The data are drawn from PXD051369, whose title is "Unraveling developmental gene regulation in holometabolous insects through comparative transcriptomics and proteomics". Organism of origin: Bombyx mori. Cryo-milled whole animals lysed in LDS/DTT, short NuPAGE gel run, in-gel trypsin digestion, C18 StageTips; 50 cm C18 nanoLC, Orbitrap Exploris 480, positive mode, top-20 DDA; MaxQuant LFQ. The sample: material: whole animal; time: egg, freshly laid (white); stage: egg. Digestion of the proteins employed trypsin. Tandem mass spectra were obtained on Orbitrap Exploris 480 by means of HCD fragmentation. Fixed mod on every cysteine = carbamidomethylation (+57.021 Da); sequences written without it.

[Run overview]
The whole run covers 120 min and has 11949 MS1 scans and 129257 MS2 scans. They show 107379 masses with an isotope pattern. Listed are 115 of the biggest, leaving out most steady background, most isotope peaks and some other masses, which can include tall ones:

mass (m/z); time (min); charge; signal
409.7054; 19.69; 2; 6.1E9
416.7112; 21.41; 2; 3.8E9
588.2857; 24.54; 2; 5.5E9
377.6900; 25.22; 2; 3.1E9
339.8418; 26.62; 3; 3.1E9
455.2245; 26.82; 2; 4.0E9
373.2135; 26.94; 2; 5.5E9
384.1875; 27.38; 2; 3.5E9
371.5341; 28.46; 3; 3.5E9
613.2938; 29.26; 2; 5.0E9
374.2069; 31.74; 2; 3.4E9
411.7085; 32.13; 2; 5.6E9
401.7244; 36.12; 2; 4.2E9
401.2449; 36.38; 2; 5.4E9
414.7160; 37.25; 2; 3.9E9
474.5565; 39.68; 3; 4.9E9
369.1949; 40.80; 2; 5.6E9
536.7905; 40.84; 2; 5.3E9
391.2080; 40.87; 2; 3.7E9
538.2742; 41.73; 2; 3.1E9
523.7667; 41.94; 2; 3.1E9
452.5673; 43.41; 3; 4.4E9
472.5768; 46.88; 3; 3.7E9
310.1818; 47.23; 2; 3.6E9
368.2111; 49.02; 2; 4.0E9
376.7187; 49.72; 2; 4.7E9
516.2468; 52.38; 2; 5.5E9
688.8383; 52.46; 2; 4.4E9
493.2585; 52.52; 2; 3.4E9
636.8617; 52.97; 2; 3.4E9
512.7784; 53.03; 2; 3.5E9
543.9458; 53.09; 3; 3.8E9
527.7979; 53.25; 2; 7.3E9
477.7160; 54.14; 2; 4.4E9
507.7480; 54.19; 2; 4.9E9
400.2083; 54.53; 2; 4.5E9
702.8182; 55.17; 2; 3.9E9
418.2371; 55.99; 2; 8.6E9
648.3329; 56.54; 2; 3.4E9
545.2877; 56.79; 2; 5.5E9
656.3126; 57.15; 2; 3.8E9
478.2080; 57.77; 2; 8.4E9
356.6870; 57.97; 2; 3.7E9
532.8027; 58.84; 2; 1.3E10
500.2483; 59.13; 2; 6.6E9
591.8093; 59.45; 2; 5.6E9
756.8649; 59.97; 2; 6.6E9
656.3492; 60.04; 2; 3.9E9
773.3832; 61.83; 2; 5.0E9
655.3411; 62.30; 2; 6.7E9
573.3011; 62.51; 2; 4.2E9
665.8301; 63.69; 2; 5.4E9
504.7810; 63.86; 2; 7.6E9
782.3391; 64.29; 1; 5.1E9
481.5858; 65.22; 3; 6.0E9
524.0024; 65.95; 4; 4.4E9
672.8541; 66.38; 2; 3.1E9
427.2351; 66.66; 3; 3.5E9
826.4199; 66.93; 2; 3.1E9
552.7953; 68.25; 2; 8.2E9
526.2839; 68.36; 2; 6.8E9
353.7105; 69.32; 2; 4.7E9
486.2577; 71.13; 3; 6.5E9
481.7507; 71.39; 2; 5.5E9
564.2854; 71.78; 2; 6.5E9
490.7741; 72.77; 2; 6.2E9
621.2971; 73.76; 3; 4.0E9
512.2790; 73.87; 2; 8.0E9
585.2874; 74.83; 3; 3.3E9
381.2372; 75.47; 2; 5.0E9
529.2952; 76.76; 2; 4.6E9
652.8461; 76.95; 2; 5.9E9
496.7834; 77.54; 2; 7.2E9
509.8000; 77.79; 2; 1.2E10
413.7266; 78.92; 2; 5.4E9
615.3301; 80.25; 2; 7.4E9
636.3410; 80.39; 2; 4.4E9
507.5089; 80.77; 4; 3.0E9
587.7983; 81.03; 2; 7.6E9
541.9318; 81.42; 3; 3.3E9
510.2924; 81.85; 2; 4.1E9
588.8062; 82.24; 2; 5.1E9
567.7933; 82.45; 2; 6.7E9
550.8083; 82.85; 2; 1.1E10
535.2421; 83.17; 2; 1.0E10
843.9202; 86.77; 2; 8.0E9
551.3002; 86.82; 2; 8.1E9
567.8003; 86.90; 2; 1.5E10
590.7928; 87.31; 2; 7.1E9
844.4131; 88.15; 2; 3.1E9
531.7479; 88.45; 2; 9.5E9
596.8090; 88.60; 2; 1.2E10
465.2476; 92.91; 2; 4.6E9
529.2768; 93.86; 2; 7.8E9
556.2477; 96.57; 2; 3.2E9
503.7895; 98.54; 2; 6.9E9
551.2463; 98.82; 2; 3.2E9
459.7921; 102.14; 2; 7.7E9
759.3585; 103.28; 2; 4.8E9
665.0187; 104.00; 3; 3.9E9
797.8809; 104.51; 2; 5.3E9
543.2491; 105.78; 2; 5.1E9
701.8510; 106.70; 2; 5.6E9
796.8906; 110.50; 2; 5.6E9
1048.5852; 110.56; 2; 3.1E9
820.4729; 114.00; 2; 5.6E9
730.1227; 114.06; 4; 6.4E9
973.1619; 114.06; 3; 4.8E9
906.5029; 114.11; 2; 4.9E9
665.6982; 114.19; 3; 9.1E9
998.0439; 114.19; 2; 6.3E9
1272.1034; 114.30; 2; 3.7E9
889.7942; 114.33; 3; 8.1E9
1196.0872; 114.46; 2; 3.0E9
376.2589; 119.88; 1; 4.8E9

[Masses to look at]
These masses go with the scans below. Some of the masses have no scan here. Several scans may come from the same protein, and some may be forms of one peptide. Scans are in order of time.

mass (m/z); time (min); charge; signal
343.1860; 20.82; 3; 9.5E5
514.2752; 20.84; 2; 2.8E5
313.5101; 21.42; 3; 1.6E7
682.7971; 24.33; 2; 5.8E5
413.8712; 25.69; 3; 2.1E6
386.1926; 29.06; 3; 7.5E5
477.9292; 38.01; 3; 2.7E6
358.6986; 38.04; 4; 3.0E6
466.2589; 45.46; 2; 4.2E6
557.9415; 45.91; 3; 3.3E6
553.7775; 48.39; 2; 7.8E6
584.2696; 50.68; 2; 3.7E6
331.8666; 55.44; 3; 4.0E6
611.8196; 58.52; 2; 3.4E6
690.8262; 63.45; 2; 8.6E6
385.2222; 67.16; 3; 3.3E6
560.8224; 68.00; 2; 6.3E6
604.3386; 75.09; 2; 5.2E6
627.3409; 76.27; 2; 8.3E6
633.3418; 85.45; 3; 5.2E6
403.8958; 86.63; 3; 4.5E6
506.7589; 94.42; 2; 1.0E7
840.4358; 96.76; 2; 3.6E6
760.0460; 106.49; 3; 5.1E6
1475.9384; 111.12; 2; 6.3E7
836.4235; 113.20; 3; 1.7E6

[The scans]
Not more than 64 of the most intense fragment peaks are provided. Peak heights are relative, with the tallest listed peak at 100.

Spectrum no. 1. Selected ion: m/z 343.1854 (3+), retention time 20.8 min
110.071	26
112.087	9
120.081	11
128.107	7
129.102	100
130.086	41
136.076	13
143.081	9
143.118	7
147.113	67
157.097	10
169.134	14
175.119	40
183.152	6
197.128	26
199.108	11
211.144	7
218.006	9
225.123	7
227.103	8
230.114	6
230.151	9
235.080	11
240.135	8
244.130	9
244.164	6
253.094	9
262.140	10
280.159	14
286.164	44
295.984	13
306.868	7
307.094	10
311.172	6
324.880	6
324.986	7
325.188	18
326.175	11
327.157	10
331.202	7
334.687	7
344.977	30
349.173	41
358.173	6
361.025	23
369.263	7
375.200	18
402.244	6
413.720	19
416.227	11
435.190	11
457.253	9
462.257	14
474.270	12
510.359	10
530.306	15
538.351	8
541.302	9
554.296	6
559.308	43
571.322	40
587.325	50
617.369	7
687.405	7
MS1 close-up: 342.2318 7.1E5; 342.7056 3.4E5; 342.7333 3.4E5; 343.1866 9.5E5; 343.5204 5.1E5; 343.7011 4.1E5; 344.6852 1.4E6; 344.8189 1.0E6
Best hit: NPEKPLSDK - confident, 99%
From: Nuclear pore protein (101742073, A0A8R1WQE3)
Peak assignments: 147.113 -> y1; 262.140 -> y2; 349.173 -> y3; 462.257 -> y4; 559.308 -> y5; 280.159 -> y5 2+; 687.405 -> y6; 457.253 -> y8 2+; 129.102 -> y1-H2O; 130.086 -> y1-NH3; 244.130 -> y2-H2O; 541.302 -> y5-H2O

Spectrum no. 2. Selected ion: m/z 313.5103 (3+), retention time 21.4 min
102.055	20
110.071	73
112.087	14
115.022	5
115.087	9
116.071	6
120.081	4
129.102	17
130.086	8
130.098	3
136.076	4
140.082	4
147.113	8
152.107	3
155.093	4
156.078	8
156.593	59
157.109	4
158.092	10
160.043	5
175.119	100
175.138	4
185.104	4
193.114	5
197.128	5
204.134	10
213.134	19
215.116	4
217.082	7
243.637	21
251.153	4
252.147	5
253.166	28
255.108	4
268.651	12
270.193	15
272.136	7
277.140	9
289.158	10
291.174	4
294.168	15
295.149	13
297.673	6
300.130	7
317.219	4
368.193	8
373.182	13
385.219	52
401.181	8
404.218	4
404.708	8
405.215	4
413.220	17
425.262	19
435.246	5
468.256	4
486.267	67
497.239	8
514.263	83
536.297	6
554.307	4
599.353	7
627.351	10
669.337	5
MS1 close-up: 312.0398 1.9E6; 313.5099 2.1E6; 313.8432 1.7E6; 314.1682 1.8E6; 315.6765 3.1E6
Best hit: LRDELHR - tentative, 55%; RLDELHR - doubtful, 35%
The fragments do not clearly separate these candidates.
From: Ribosome-binding protein 1 (A0A8R2DL96), if the peptide is right
Peak assignments (top candidate): 175.119 -> y1; 156.593 -> y2 2+; 425.262 -> y3; 213.134 -> y3 2+; 554.307 -> y4; 669.337 -> y5; 413.220 -> y6 2+; 270.193 -> b2; 385.219 -> b3; 193.114 -> b3 2+; 514.263 -> b4; 627.351 -> b5; 157.109 -> y1-H2O; 158.092 -> y1-NH3; 294.168 -> y2-H2O; 295.149 -> y2-NH3; 536.297 -> y4-H2O; 268.651 -> y4-H2O 2+; 404.218 -> y6-H2O 2+; 404.708 -> y6-NH3 2+; 253.166 -> b2-NH3; 368.193 -> b3-NH3; 497.239 -> b4-NH3; 486.267 -> a4; 599.353 -> a5; 251.153 -> internal LH; 272.136 -> internal RD; 401.181 -> internal RDE; 102.055 -> imm(E); 110.071 -> imm(H); 112.087 -> imm(R-NH3)

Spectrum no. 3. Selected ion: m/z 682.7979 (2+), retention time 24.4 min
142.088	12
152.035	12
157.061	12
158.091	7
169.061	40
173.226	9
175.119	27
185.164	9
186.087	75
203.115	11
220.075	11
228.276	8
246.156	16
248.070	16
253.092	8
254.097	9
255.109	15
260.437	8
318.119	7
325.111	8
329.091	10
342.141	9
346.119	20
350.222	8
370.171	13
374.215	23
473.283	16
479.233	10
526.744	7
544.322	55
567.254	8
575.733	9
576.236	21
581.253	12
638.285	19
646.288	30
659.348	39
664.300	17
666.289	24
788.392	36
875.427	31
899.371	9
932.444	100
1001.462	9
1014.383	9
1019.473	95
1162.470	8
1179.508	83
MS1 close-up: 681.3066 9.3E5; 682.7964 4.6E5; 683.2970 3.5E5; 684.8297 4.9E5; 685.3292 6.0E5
Best hit: GQCSGSEDAVQAR - confident, 99%
From: Spectrin alpha chain (A0A8R2C711)
Peak assignments: 175.119 -> y1; 246.156 -> y2; 374.215 -> y3; 473.283 -> y4; 544.322 -> y5; 659.348 -> y6; 788.392 -> y7; 875.427 -> y8; 932.444 -> y9; 1019.473 -> y10; 1179.508 -> y11; 186.087 -> b2; 346.119 -> b3; 1001.462 -> y10-H2O; 581.253 -> y11-H2O 2+; 169.061 -> b2-NH3; 329.091 -> b3-NH3; 158.091 -> a2; 220.075 -> internal CS-CO; 248.070 -> internal CS

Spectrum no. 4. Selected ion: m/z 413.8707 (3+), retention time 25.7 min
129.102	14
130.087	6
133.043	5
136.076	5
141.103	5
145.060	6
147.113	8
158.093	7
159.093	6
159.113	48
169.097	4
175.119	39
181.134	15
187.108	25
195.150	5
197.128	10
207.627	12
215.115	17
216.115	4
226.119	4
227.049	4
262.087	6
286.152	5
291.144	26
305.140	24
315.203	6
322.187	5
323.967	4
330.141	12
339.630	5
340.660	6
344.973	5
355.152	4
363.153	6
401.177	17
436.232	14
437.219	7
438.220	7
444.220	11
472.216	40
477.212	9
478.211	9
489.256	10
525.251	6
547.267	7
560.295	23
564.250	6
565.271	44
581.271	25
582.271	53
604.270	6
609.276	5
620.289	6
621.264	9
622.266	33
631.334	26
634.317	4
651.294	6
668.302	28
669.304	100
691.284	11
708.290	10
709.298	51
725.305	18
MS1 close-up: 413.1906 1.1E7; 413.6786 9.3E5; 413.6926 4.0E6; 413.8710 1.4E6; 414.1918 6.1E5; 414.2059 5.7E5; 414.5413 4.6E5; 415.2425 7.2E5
Best hit: RDEAHAAWQR - confident, 99%
From: Spectrin alpha chain (A0A8R2C711)
Peak assignments: 175.119 -> y1; 489.256 -> y3; 560.295 -> y4; 631.334 -> y5; 401.177 -> b3; 472.216 -> b4; 609.276 -> b5; 305.140 -> b5 2+; 340.660 -> b6 2+; 158.093 -> y1-NH3; 286.152 -> y2-NH3; 444.220 -> a4; 159.093 -> imm(W)

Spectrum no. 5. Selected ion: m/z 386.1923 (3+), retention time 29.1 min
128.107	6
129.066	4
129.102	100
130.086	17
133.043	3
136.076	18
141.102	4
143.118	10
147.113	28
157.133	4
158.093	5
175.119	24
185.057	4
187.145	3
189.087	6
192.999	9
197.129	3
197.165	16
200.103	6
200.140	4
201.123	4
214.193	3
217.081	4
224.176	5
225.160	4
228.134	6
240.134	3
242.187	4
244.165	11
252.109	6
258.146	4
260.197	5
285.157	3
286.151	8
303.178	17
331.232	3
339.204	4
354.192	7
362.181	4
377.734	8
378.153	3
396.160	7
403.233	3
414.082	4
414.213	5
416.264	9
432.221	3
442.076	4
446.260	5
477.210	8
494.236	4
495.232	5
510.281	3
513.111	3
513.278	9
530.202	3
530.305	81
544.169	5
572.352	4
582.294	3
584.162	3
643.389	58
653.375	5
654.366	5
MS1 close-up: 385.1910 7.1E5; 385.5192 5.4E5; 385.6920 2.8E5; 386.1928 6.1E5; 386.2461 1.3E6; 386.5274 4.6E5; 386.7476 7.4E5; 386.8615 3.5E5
Best hit: NHSGVSEDALK - fairly confident, 90%
From: Spectrin alpha chain (A0A8R2C711)
Peak assignments: 147.113 -> y1; 260.197 -> y2; 331.232 -> y3; 446.260 -> y4; 252.109 -> b2; 396.160 -> b4; 495.232 -> b5; 129.102 -> y1-H2O; 130.086 -> y1-NH3; 242.187 -> y2-H2O; 378.153 -> b4-H2O

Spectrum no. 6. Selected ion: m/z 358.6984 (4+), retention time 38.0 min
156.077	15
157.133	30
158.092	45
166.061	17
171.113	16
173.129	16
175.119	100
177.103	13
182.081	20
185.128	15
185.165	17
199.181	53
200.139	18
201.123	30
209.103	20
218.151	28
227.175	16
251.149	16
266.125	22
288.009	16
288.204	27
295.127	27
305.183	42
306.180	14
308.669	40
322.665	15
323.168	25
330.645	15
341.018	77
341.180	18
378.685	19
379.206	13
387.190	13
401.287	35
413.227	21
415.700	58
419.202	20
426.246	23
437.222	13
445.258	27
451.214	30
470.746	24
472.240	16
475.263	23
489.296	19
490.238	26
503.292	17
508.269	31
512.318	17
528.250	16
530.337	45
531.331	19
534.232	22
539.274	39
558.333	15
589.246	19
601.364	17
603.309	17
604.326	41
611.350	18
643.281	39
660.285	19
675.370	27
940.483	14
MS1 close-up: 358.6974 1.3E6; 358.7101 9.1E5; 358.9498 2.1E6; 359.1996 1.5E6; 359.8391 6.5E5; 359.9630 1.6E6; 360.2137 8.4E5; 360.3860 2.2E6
Best hit: LGAIHGAHADAISAK - confident, 99%
From: Spectrin alpha chain (A0A8R2C711)
Peak assignments: 218.151 -> y2; 305.183 -> y3; 489.296 -> y5; 604.326 -> y6; 675.370 -> y7; 940.483 -> y10; 470.746 -> y10 2+; 539.274 -> y11 2+; 171.113 -> b2; 379.206 -> b8 2+; 472.240 -> b10 2+; 200.139 -> y2-H2O; 201.123 -> y2-NH3

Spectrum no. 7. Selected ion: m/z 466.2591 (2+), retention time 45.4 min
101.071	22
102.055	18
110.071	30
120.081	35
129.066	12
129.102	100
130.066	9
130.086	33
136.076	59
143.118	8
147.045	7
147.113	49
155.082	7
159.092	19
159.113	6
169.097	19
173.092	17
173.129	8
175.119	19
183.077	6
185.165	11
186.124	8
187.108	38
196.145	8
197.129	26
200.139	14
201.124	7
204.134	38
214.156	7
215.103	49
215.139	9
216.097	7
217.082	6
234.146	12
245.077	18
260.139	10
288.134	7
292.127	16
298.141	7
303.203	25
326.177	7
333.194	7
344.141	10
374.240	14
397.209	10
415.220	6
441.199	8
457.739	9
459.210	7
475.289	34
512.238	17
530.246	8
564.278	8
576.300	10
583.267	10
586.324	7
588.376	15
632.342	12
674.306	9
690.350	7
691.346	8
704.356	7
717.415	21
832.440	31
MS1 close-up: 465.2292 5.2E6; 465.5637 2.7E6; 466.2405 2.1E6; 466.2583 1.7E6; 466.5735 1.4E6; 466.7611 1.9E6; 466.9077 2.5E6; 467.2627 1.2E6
Best hit: VDEITAVGK - confident, 99%
From: Spectrin alpha chain (A0A8R2C711)
Peak assignments: 147.113 -> y1; 204.134 -> y2; 303.203 -> y3; 374.240 -> y4; 475.289 -> y5; 588.376 -> y6; 717.415 -> y7; 832.440 -> y8; 215.103 -> b2; 129.102 -> y1-H2O; 130.086 -> y1-NH3; 186.124 -> y2-H2O; 187.108 -> a2; 415.220 -> internal EITA; 459.210 -> internal DEIT; 102.055 -> imm(E)

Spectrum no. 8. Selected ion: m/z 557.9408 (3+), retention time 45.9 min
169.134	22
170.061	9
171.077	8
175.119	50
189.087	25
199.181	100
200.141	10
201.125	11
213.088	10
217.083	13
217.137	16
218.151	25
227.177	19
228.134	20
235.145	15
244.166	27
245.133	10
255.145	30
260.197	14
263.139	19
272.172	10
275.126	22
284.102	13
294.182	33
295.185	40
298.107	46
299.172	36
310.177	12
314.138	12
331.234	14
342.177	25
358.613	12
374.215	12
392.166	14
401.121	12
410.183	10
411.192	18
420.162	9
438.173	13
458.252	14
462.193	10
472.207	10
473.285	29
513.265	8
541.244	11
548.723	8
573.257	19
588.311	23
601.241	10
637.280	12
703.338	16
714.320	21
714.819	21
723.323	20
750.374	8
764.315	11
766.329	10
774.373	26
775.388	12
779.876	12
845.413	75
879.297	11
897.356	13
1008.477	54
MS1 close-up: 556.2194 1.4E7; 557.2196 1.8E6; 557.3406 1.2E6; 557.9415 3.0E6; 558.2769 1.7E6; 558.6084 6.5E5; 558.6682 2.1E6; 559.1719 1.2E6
Best hit: LIEGNHYAADDVAQR - confident, 99%
From: Spectrin alpha chain (A0A8R2C711)
Peak assignments: 175.119 -> y1; 374.215 -> y3; 473.285 -> y4; 588.311 -> y5; 703.338 -> y6; 774.373 -> y7; 845.413 -> y8; 1008.477 -> y9; 723.323 -> y13 2+; 227.177 -> b2; 714.320 -> y13-H2O 2+; 714.819 -> y13-NH3 2+; 199.181 -> a2; 299.172 -> internal VAQ; 438.173 -> internal EGNH

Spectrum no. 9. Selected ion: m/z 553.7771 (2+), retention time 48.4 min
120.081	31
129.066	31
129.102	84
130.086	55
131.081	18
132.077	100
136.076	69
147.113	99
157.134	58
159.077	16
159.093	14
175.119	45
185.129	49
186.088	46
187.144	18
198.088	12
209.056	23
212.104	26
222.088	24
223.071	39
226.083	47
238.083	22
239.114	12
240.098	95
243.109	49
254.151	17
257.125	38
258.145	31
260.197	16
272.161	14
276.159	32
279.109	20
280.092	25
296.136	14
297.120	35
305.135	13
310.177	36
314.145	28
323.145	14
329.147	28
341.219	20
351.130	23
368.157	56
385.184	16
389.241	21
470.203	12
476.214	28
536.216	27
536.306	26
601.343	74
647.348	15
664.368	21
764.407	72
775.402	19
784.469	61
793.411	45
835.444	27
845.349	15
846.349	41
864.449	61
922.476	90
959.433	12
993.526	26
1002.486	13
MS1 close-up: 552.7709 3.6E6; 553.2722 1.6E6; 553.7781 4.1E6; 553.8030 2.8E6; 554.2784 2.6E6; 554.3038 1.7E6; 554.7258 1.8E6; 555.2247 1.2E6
Best hit: NQAEQFIEK - confident, 99%
From: Spectrin alpha chain (A0A8R2C711)
Peak assignments: 147.113 -> y1; 276.159 -> y2; 389.241 -> y3; 536.306 -> y4; 664.368 -> y5; 793.411 -> y6; 864.449 -> y7; 243.109 -> b2; 314.145 -> b3; 129.102 -> y1-H2O; 130.086 -> y1-NH3; 258.145 -> y2-H2O; 775.402 -> y6-H2O; 226.083 -> b2-NH3; 296.136 -> b3-H2O; 297.120 -> b3-NH3; 329.147 -> internal QAE; 476.214 -> internal AEQF; 120.081 -> imm(F)
Looks chimeric with: LASAYGQLQR (2+, m/z 553.80): 175.119 -> y1; 185.129 -> b2; 272.161 -> b3; 601.343 -> y5; 764.407 -> y6; 835.444 -> y7; 922.476 -> y8

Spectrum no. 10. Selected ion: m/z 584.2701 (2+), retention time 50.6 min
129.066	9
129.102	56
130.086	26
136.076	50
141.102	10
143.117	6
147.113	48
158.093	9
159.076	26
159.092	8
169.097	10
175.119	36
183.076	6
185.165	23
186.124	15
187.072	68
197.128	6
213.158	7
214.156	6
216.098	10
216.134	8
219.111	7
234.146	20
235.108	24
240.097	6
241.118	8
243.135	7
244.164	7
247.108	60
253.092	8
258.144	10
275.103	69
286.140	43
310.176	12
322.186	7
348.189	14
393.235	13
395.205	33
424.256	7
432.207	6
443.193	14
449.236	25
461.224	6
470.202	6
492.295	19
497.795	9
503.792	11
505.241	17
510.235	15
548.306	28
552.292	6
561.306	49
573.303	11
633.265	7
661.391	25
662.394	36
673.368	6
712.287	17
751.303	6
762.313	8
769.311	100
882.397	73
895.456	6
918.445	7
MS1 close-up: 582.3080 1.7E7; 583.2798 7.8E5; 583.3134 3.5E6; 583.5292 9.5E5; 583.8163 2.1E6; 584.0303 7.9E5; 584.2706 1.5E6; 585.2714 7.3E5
Best hit: DAVLGSDDYGR - confident, 99%
From: Spectrin alpha chain (A0A8R2C711)
Peak assignments: 175.119 -> y1; 395.205 -> y3; 510.235 -> y4; 712.287 -> y6; 769.311 -> y7; 882.397 -> y8; 187.072 -> b2; 286.140 -> b3; 158.093 -> y1-NH3; 751.303 -> y7-H2O; 159.076 -> a2; 258.144 -> a3; 136.076 -> imm(Y)

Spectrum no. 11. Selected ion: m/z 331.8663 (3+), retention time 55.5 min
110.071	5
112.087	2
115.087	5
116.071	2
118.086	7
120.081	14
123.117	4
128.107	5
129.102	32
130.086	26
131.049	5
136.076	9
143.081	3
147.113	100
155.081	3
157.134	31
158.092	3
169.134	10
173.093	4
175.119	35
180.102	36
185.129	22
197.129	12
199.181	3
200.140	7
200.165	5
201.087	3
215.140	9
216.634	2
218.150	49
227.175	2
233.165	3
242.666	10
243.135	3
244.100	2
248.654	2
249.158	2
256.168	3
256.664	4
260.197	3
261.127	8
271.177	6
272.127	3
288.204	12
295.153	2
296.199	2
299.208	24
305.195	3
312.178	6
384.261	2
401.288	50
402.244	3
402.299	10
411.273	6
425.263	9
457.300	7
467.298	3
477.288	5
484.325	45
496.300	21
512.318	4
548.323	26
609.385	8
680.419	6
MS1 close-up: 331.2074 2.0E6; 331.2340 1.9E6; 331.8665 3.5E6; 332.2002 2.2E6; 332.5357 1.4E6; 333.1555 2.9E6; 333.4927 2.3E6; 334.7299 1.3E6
Best hit: LEAALALHR - confident, 99%
From: Spectrin alpha chain (A0A8R2C711)
Peak assignments: 175.119 -> y1; 312.178 -> y2; 425.263 -> y3; 496.300 -> y4; 248.654 -> y4 2+; 609.385 -> y5; 305.195 -> y5 2+; 680.419 -> y6; 243.135 -> b2; 158.092 -> y1-NH3; 295.153 -> y2-NH3; 215.140 -> a2; 110.071 -> imm(H); 112.087 -> imm(R-NH3)

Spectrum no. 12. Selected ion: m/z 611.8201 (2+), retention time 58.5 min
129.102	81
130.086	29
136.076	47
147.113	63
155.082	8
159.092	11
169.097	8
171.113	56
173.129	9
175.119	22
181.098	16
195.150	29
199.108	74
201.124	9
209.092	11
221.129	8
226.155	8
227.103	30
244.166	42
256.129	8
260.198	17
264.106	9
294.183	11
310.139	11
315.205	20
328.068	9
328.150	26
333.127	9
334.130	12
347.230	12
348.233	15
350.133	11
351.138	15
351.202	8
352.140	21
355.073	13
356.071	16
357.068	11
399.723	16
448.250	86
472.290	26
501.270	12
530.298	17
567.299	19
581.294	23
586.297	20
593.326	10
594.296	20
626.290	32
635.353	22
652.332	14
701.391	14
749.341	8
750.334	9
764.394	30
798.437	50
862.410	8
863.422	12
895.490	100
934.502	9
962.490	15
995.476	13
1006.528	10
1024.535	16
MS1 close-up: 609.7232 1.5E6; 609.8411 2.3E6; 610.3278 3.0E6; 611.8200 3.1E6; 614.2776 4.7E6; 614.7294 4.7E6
Best hit: TPEPPSIADAPK - confident, 99%
From: Nuclear pore protein (101742073, A0A8R1WQE3)
Peak assignments: 147.113 -> y1; 244.166 -> y2; 315.205 -> y3; 501.270 -> y5; 701.391 -> y7; 351.202 -> y7 2+; 798.437 -> y8; 399.723 -> y8 2+; 895.490 -> y9; 448.250 -> y9 2+; 1024.535 -> y10; 199.108 -> b2; 328.150 -> b3; 129.102 -> y1-H2O; 130.086 -> y1-NH3; 226.155 -> y2-H2O; 1006.528 -> y10-H2O; 181.098 -> b2-H2O; 310.139 -> b3-H2O; 171.113 -> a2; 169.097 -> internal AP; 173.129 -> internal SI-CO; 201.124 -> internal SI; 209.092 -> internal PE-H2O; 227.103 -> internal PE; 581.294 -> internal PPSIAD

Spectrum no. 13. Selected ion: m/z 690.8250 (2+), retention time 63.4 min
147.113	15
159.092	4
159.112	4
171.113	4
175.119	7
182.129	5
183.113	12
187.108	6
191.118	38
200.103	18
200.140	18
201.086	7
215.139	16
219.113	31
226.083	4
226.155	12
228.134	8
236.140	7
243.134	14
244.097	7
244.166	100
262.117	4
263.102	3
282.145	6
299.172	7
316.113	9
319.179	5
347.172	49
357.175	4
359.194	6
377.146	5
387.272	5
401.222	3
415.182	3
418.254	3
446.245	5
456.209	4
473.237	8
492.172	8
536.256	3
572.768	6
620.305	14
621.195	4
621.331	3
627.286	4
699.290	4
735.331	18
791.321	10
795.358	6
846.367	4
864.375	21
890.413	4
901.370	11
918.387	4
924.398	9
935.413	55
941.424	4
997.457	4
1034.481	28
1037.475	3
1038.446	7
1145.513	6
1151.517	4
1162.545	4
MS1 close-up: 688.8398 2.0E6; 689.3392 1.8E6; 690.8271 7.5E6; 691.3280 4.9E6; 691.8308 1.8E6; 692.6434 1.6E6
Best hit: FAQVAEDFNDPK - confident, 99%
From: Nuclear pore protein (101742073, A0A8R1WQE3)
Peak assignments: 147.113 -> y1; 244.166 -> y2; 359.194 -> y3; 473.237 -> y4; 620.305 -> y5; 735.331 -> y6; 864.375 -> y7; 935.413 -> y8; 1034.481 -> y9; 1162.545 -> y10; 219.113 -> b2; 347.172 -> b3; 446.245 -> b4; 226.155 -> y2-H2O; 456.209 -> y4-NH3; 846.367 -> y7-H2O; 918.387 -> y8-NH3; 1145.513 -> y10-NH3; 572.768 -> y10-H2O 2+; 890.413 -> b8-H2O; 191.118 -> a2; 319.179 -> a3; 171.113 -> internal VA; 200.103 -> internal AQ; 200.140 -> internal QV-CO; 201.086 -> internal AE; 228.134 -> internal QV; 262.117 -> internal FN; 263.102 -> internal DF; 299.172 -> internal AQV; 316.113 -> internal AED; 377.146 -> internal DFN; 415.182 -> internal VAED; 492.172 -> internal DFND

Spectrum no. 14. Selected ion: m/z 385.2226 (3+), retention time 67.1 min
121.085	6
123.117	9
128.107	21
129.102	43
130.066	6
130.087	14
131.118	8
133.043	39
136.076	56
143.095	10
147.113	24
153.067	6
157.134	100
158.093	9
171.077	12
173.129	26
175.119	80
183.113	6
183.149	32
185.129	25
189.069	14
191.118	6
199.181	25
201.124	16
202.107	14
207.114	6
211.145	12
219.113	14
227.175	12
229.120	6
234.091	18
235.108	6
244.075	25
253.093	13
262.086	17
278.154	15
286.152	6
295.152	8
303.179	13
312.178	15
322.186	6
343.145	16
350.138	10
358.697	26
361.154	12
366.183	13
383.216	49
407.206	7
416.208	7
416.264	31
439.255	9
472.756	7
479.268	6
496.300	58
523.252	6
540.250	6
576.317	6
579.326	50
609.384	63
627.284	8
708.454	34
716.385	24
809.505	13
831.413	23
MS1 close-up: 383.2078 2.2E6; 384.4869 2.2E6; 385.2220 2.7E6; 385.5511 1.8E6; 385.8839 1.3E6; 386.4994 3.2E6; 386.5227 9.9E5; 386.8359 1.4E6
Best hit: ALCTVLLAHR - confident, 99%
From: Nuclear pore protein (101742073, A0A8R1WQE3)
Peak assignments: 175.119 -> y1; 312.178 -> y2; 383.216 -> y3; 496.300 -> y4; 609.384 -> y5; 708.454 -> y6; 809.505 -> y7; 185.129 -> b2; 158.093 -> y1-NH3; 295.152 -> y2-NH3; 479.268 -> y4-NH3; 157.134 -> a2; 322.186 -> internal LAH; 343.145 -> internal CTV-H2O; 361.154 -> internal CTV; 133.043 -> imm(C(cam))

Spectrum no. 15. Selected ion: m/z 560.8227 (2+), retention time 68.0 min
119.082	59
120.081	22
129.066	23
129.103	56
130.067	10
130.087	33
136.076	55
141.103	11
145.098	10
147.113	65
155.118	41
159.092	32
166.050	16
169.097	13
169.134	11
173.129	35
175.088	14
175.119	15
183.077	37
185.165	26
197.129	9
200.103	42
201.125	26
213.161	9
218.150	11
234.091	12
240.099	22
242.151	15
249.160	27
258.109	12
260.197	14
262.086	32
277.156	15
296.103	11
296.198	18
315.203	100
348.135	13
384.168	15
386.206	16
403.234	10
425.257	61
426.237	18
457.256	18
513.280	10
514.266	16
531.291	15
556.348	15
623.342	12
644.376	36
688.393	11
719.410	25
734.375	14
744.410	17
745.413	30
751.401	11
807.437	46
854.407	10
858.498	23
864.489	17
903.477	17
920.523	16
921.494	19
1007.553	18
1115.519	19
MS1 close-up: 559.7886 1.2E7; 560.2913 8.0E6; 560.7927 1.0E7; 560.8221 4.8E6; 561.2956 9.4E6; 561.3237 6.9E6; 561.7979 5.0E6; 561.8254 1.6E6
Best hit: LSLYLQQQK - confident, 99%
From: Putative cuticle protein CPH41 (CPH41, D0VEQ2)
Peak assignments: 147.113 -> y1; 403.234 -> y3; 531.291 -> y4; 644.376 -> y5; 807.437 -> y6; 920.523 -> y7; 1007.553 -> y8; 201.125 -> b2; 129.103 -> y1-H2O; 130.087 -> y1-NH3; 386.206 -> y3-NH3; 513.280 -> y4-H2O; 514.266 -> y4-NH3; 296.198 -> b3-H2O; 173.129 -> a2; 136.076 -> imm(Y)

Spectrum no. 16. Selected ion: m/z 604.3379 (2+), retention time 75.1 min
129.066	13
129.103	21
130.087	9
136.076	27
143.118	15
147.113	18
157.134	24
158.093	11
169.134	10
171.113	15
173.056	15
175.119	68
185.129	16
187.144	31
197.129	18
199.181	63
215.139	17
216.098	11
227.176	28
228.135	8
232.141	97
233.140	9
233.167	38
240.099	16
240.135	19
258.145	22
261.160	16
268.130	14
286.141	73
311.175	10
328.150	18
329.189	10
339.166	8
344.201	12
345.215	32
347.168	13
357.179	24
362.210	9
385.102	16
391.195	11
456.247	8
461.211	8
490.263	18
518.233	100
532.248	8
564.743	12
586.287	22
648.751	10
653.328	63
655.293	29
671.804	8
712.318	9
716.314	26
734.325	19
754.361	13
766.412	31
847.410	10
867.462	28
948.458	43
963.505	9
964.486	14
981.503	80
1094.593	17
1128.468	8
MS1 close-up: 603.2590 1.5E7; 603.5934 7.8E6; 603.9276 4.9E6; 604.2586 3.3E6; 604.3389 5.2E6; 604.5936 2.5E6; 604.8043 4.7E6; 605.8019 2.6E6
Best hit: ILNTLYVTDR - confident, 99%
From: Putative cuticle protein CPH41 (CPH41, D0VEQ2)
Peak assignments: 175.119 -> y1; 391.195 -> y3; 490.263 -> y4; 653.328 -> y5; 766.412 -> y6; 867.462 -> y7; 981.503 -> y8; 1094.593 -> y9; 227.176 -> b2; 158.093 -> y1-NH3; 199.181 -> a2; 136.076 -> imm(Y)

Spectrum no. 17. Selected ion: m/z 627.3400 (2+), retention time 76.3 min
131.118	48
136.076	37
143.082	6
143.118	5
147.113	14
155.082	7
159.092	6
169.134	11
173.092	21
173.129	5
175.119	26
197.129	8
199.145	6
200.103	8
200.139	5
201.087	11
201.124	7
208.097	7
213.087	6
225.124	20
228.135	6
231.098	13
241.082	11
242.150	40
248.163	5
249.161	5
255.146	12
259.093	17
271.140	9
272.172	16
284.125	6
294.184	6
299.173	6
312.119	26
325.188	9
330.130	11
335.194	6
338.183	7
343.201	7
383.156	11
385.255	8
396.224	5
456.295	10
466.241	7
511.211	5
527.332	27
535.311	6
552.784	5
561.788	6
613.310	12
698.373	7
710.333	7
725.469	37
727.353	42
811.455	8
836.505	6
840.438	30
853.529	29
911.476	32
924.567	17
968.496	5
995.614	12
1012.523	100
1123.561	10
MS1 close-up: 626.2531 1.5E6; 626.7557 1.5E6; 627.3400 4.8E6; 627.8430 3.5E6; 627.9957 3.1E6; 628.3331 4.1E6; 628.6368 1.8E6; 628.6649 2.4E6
Best hit: LQTAINFQYR - fairly confident, 90%
From: Nuclear pore protein (101742073, A0A8R1WQE3)
Peak assignments: 175.119 -> y1; 338.183 -> y2; 466.241 -> y3; 613.310 -> y4; 727.353 -> y5; 840.438 -> y6; 911.476 -> y7; 1012.523 -> y8; 242.150 -> b2; 343.201 -> b3; 710.333 -> y5-NH3; 1123.561 -> y9-NH3; 561.788 -> y9-H2O 2+; 225.124 -> b2-NH3; 325.188 -> b3-H2O; 396.224 -> b4-H2O; 155.082 -> internal TA-H2O; 173.092 -> internal TA; 200.139 -> internal IN-CO; 228.135 -> internal IN; 299.173 -> internal AIN; 136.076 -> imm(Y)
Looks chimeric with: AEAM[Oxidation]RPAQSILYSLSTK (3+, m/z 628.00): 147.113 -> y1; 201.087 -> b2; 248.163 -> y2; 335.194 -> y3; 535.311 -> y5; 698.373 -> y6; 811.455 -> y7

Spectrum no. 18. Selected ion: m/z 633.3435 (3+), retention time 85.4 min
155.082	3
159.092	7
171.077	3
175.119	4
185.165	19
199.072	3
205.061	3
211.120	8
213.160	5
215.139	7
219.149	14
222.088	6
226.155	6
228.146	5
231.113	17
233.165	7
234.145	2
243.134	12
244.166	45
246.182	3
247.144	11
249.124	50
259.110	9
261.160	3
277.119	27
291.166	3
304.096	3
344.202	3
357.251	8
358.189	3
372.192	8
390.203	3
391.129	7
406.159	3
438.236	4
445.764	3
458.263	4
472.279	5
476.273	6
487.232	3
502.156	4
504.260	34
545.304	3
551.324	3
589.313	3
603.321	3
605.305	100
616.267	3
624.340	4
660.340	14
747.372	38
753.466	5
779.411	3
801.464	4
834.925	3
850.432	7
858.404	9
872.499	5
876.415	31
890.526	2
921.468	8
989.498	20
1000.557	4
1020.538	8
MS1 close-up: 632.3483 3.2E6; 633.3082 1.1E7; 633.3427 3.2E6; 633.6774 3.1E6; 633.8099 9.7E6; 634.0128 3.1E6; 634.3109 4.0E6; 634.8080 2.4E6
Best hit: VIQSGANDIQAHLLFGSK - fairly confident, 90%
From: Nuclear pore protein (101742073, A0A8R1WQE3)
Peak assignments: 234.145 -> y2; 291.166 -> y3; 438.236 -> y4; 551.324 -> y5; 801.464 -> y7; 872.499 -> y8; 1000.557 -> y9; 779.411 -> y15 2+; 213.160 -> b2; 834.925 -> y16-NH3 2+; 185.165 -> a2
Looks chimeric with: EFLESGMDLPK (2+, m/z 633.31): 244.166 -> y2; 277.119 -> b2; 357.251 -> y3; 390.203 -> b3; 472.279 -> y4; 603.321 -> y5; 660.340 -> y6; 747.372 -> y7; 876.415 -> y8; 989.498 -> y9

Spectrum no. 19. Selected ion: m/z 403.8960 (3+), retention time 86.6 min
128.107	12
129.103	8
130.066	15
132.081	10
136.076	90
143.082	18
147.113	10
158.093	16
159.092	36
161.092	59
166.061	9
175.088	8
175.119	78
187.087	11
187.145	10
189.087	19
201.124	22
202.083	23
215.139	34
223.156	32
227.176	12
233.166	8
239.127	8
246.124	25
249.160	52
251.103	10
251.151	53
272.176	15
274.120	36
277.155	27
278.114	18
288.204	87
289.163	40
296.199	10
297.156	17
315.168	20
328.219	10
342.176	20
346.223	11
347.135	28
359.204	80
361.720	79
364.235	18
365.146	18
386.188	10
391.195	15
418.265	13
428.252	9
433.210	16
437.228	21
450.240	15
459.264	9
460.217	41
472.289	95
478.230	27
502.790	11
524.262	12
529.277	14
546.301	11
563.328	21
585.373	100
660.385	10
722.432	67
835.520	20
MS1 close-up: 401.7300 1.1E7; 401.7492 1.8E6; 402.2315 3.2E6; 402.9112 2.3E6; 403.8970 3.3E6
Best hit: TSWLHILPSR - confident, 99%
From: Putative cuticle protein CPH41 (CPH41, D0VEQ2)
Peak assignments: 175.119 -> y1; 359.204 -> y3; 472.289 -> y4; 585.373 -> y5; 722.432 -> y6; 361.720 -> y6 2+; 835.520 -> y7; 418.265 -> y7 2+; 189.087 -> b2; 158.093 -> y1-NH3; 342.176 -> y3-NH3; 502.790 -> y8-NH3 2+; 546.301 -> y9-NH3 2+; 161.092 -> a2; 364.235 -> internal LHI; 437.228 -> internal WLH; 524.262 -> internal SWLH; 159.092 -> imm(W)

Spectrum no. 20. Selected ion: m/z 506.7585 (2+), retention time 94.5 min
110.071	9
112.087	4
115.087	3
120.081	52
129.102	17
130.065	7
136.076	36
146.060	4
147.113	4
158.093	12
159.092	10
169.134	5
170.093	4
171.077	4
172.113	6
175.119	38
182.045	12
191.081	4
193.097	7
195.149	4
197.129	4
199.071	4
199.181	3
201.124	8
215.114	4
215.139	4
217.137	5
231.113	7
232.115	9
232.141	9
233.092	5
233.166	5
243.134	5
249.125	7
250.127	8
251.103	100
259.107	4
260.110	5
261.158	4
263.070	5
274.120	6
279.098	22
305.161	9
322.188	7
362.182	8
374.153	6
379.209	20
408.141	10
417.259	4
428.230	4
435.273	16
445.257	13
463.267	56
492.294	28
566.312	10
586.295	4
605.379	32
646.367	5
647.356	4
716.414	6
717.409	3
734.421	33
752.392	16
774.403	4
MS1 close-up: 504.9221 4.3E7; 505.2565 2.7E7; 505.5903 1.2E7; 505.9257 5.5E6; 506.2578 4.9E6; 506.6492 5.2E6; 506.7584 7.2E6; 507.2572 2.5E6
Best hit: DYELLFGR - confident, 99%
From: Nuclear pore protein (101742073, A0A8R1WQE3)
Peak assignments: 175.119 -> y1; 232.141 -> y2; 379.209 -> y3; 492.294 -> y4; 605.379 -> y5; 734.421 -> y6; 279.098 -> b2; 408.141 -> b3; 158.093 -> y1-NH3; 215.114 -> y2-NH3; 362.182 -> y3-NH3; 716.414 -> y6-H2O; 251.103 -> a2; 215.139 -> internal EL-CO; 233.166 -> internal LF-CO; 243.134 -> internal EL; 261.158 -> internal LF; 112.087 -> imm(R-NH3); 120.081 -> imm(F); 136.076 -> imm(Y)

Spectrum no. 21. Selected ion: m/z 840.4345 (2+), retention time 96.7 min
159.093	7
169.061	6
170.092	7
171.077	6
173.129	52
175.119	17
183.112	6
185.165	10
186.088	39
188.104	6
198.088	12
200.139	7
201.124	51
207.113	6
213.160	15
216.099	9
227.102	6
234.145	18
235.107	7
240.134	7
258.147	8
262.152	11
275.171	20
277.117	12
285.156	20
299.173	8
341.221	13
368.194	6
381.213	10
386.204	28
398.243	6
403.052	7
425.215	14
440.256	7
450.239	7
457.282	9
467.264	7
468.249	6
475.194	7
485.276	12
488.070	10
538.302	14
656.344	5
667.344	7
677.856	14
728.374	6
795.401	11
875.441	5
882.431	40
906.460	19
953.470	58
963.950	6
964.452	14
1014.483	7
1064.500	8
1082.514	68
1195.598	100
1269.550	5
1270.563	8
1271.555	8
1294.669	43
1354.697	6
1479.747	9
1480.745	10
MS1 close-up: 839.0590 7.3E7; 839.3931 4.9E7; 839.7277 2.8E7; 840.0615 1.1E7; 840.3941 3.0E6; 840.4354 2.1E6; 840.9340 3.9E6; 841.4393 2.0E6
Best hit: SLGQVLEASQELYSR - confident, 99%
From: Nuclear pore protein (101742073, A0A8R1WQE3)
Peak assignments: 175.119 -> y1; 262.152 -> y2; 425.215 -> y3; 538.302 -> y4; 667.344 -> y5; 795.401 -> y6; 882.431 -> y7; 953.470 -> y8; 1082.514 -> y9; 1195.598 -> y10; 1294.669 -> y11; 1479.747 -> y13; 201.124 -> b2; 258.147 -> b3; 386.204 -> b4; 485.276 -> b5; 1064.500 -> y9-H2O; 183.112 -> b2-H2O; 240.134 -> b3-H2O; 368.194 -> b4-H2O; 467.264 -> b5-H2O; 468.249 -> b5-NH3; 173.129 -> a2; 185.165 -> internal VL-CO; 186.088 -> internal GQ; 188.104 -> internal SQ-CO; 198.088 -> internal SQ-H2O; 213.160 -> internal VL; 216.099 -> internal SQ; 285.156 -> internal GQV; 299.173 -> internal LGQ; 341.221 -> internal QVL; 398.243 -> internal LGQV; 1480.745 -> y13 iso1

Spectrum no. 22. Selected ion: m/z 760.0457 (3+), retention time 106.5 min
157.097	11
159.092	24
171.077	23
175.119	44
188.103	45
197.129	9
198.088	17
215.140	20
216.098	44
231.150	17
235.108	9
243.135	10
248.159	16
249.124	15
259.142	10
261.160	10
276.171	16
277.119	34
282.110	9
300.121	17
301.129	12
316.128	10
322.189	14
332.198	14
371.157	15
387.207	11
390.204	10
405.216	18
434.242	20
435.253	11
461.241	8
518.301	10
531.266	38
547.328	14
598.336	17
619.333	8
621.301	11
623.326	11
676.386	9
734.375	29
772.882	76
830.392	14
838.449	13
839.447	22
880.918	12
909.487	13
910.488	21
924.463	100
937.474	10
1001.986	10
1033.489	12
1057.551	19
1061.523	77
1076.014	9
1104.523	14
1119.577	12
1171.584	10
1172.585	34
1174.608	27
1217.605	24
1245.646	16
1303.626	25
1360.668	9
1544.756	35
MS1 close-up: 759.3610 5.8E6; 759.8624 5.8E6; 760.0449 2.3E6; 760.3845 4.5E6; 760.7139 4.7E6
Best hit: KFELTDPSDALHYYYFLR - confident, 98%
From: Nuclear pore protein (101742073, A0A8R1WQE3)
Peak assignments: 175.119 -> y1; 598.336 -> y4; 924.463 -> y6; 1061.523 -> y7; 531.266 -> y7 2+; 1174.608 -> y8; 1245.646 -> y9; 623.326 -> y9 2+; 1360.668 -> y10; 1544.756 -> y12; 772.882 -> y12 2+; 830.392 -> y13 2+; 880.918 -> y14 2+; 1001.986 -> y16 2+; 276.171 -> b2; 405.216 -> b3; 518.301 -> b4; 734.375 -> b6; 1033.489 -> b9; 1104.523 -> b10; 1217.605 -> b11; 259.142 -> b2-NH3; 387.207 -> b3-H2O; 197.129 -> internal LT-H2O; 215.140 -> internal LT; 243.135 -> internal EL; 249.124 -> internal FE-CO; 261.160 -> internal FL; 277.119 -> internal FE; 282.110 -> internal DPS-H2O; 300.121 -> internal DPS; 301.129 -> internal HY; 322.189 -> internal ALH; 371.157 -> internal PSDA; 390.204 -> internal FEL; 621.301 -> internal PSDALH
Looks chimeric with: NTMDFAYQLWTK (2+, m/z 759.36): 216.098 -> b2; 248.159 -> y2; 434.242 -> y3; 547.328 -> y4; 838.449 -> y6; 909.487 -> y7; 1171.584 -> y9

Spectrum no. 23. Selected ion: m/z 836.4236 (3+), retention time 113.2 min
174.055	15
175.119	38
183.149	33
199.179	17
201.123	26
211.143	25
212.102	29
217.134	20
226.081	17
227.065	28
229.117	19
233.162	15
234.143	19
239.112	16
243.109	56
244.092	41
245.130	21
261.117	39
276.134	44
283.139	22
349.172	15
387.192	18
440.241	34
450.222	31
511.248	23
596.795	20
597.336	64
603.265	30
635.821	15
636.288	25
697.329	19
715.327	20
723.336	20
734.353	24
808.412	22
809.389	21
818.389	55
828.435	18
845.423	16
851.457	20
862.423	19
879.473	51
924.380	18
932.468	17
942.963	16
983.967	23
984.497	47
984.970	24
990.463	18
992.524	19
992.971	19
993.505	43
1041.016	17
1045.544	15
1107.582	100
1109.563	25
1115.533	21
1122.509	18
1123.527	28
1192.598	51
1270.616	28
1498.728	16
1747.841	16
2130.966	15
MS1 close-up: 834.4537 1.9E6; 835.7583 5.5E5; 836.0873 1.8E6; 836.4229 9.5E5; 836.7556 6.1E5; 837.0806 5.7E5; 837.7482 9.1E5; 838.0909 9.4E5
Best hit: TERPIPNALDYIDFTHTLFQN via the M+2 peak - fairly confident, 90%
From: Spectrin alpha chain (A0A8R2C711)
Peak assignments: 261.117 -> y2; 1122.509 -> y9; 387.192 -> b3; 597.336 -> b5; 808.412 -> b7; 879.473 -> b8; 440.241 -> b8 2+; 1107.582 -> b10; 1270.616 -> b11; 635.821 -> b11 2+; 1498.728 -> b13; 992.971 -> b17 2+; 243.109 -> y2-H2O; 244.092 -> y2-NH3; 990.463 -> y8-NH3; 862.423 -> b8-NH3; 983.967 -> b17-H2O 2+; 984.497 -> b17-NH3 2+; 1041.016 -> b18-NH3 2+; 283.139 -> internal PNA; 511.248 -> internal PNALD

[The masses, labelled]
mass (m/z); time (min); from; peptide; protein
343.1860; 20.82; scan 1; NPEKPLSDK; Nuclear pore protein (A0A8R1WQE3)
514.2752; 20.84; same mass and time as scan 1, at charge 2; NPEKPLSDK; Nuclear pore protein (A0A8R1WQE3)
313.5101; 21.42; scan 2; LRDELHR (uncertain); Ribosome-binding protein 1 (A0A8R2DL96), if the peptide is right
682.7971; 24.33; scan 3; GQCSGSEDAVQAR; Spectrin alpha chain (A0A8R2C711)
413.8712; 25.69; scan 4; RDEAHAAWQR; Spectrin alpha chain (A0A8R2C711)
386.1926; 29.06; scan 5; NHSGVSEDALK; Spectrin alpha chain (A0A8R2C711)
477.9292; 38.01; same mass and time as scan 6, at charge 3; LGAIHGAHADAISAK; Spectrin alpha chain (A0A8R2C711)
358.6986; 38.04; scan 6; LGAIHGAHADAISAK; Spectrin alpha chain (A0A8R2C711)
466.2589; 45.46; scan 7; VDEITAVGK; Spectrin alpha chain (A0A8R2C711)
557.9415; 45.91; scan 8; LIEGNHYAADDVAQR; Spectrin alpha chain (A0A8R2C711)
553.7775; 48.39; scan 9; NQAEQFIEK; Spectrin alpha chain (A0A8R2C711)
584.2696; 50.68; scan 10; DAVLGSDDYGR; Spectrin alpha chain (A0A8R2C711)
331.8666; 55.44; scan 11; LEAALALHR; Spectrin alpha chain (A0A8R2C711)
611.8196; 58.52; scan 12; TPEPPSIADAPK; Nuclear pore protein (A0A8R1WQE3)
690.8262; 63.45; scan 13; FAQVAEDFNDPK; Nuclear pore protein (A0A8R1WQE3)
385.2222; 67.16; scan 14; ALCTVLLAHR; Nuclear pore protein (A0A8R1WQE3)
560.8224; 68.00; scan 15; LSLYLQQQK; CPH41
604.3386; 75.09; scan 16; ILNTLYVTDR; CPH41
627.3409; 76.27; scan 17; LQTAINFQYR; Nuclear pore protein (A0A8R1WQE3)
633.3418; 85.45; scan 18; VIQSGANDIQAHLLFGSK; Nuclear pore protein (A0A8R1WQE3)
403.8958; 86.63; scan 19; TSWLHILPSR; CPH41
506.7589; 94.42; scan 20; DYELLFGR; Nuclear pore protein (A0A8R1WQE3)
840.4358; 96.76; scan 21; SLGQVLEASQELYSR; Nuclear pore protein (A0A8R1WQE3)
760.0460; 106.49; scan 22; KFELTDPSDALHYYYFLR; Nuclear pore protein (A0A8R1WQE3)
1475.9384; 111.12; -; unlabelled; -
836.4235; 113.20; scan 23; TERPIPNALDYIDFTHTLFQN via the M+2 peak; Spectrin alpha chain (A0A8R2C711)

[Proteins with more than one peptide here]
- Scans 1, 12, 13, 14, 17, 18, 20, 21 and 22: 9 peptides of Nuclear pore protein (101742073, A0A8R1WQE3). These scans cover residues 32-64, 158-169, 208-219, 360-378, 537-554, 578-585 and 754-763 of its 820 residues.
- Scans 3, 4, 5, 6, 7, 8, 9, 10, 11 and 23: 10 peptides of Spectrin alpha chain (A0A8R2C711). These scans cover residues 279-289, 325-349, 361-369, 537-551, 632-640, 743-751, 1588-1600, 2286-2296 and 2424-2444 of its 2444 residues.
- Scans 15, 16 and 19: 3 peptides of Putative cuticle protein CPH41 (CPH41, D0VEQ2). These scans cover residues 218-227, 573-581 and 620-629 of its 1519 residues.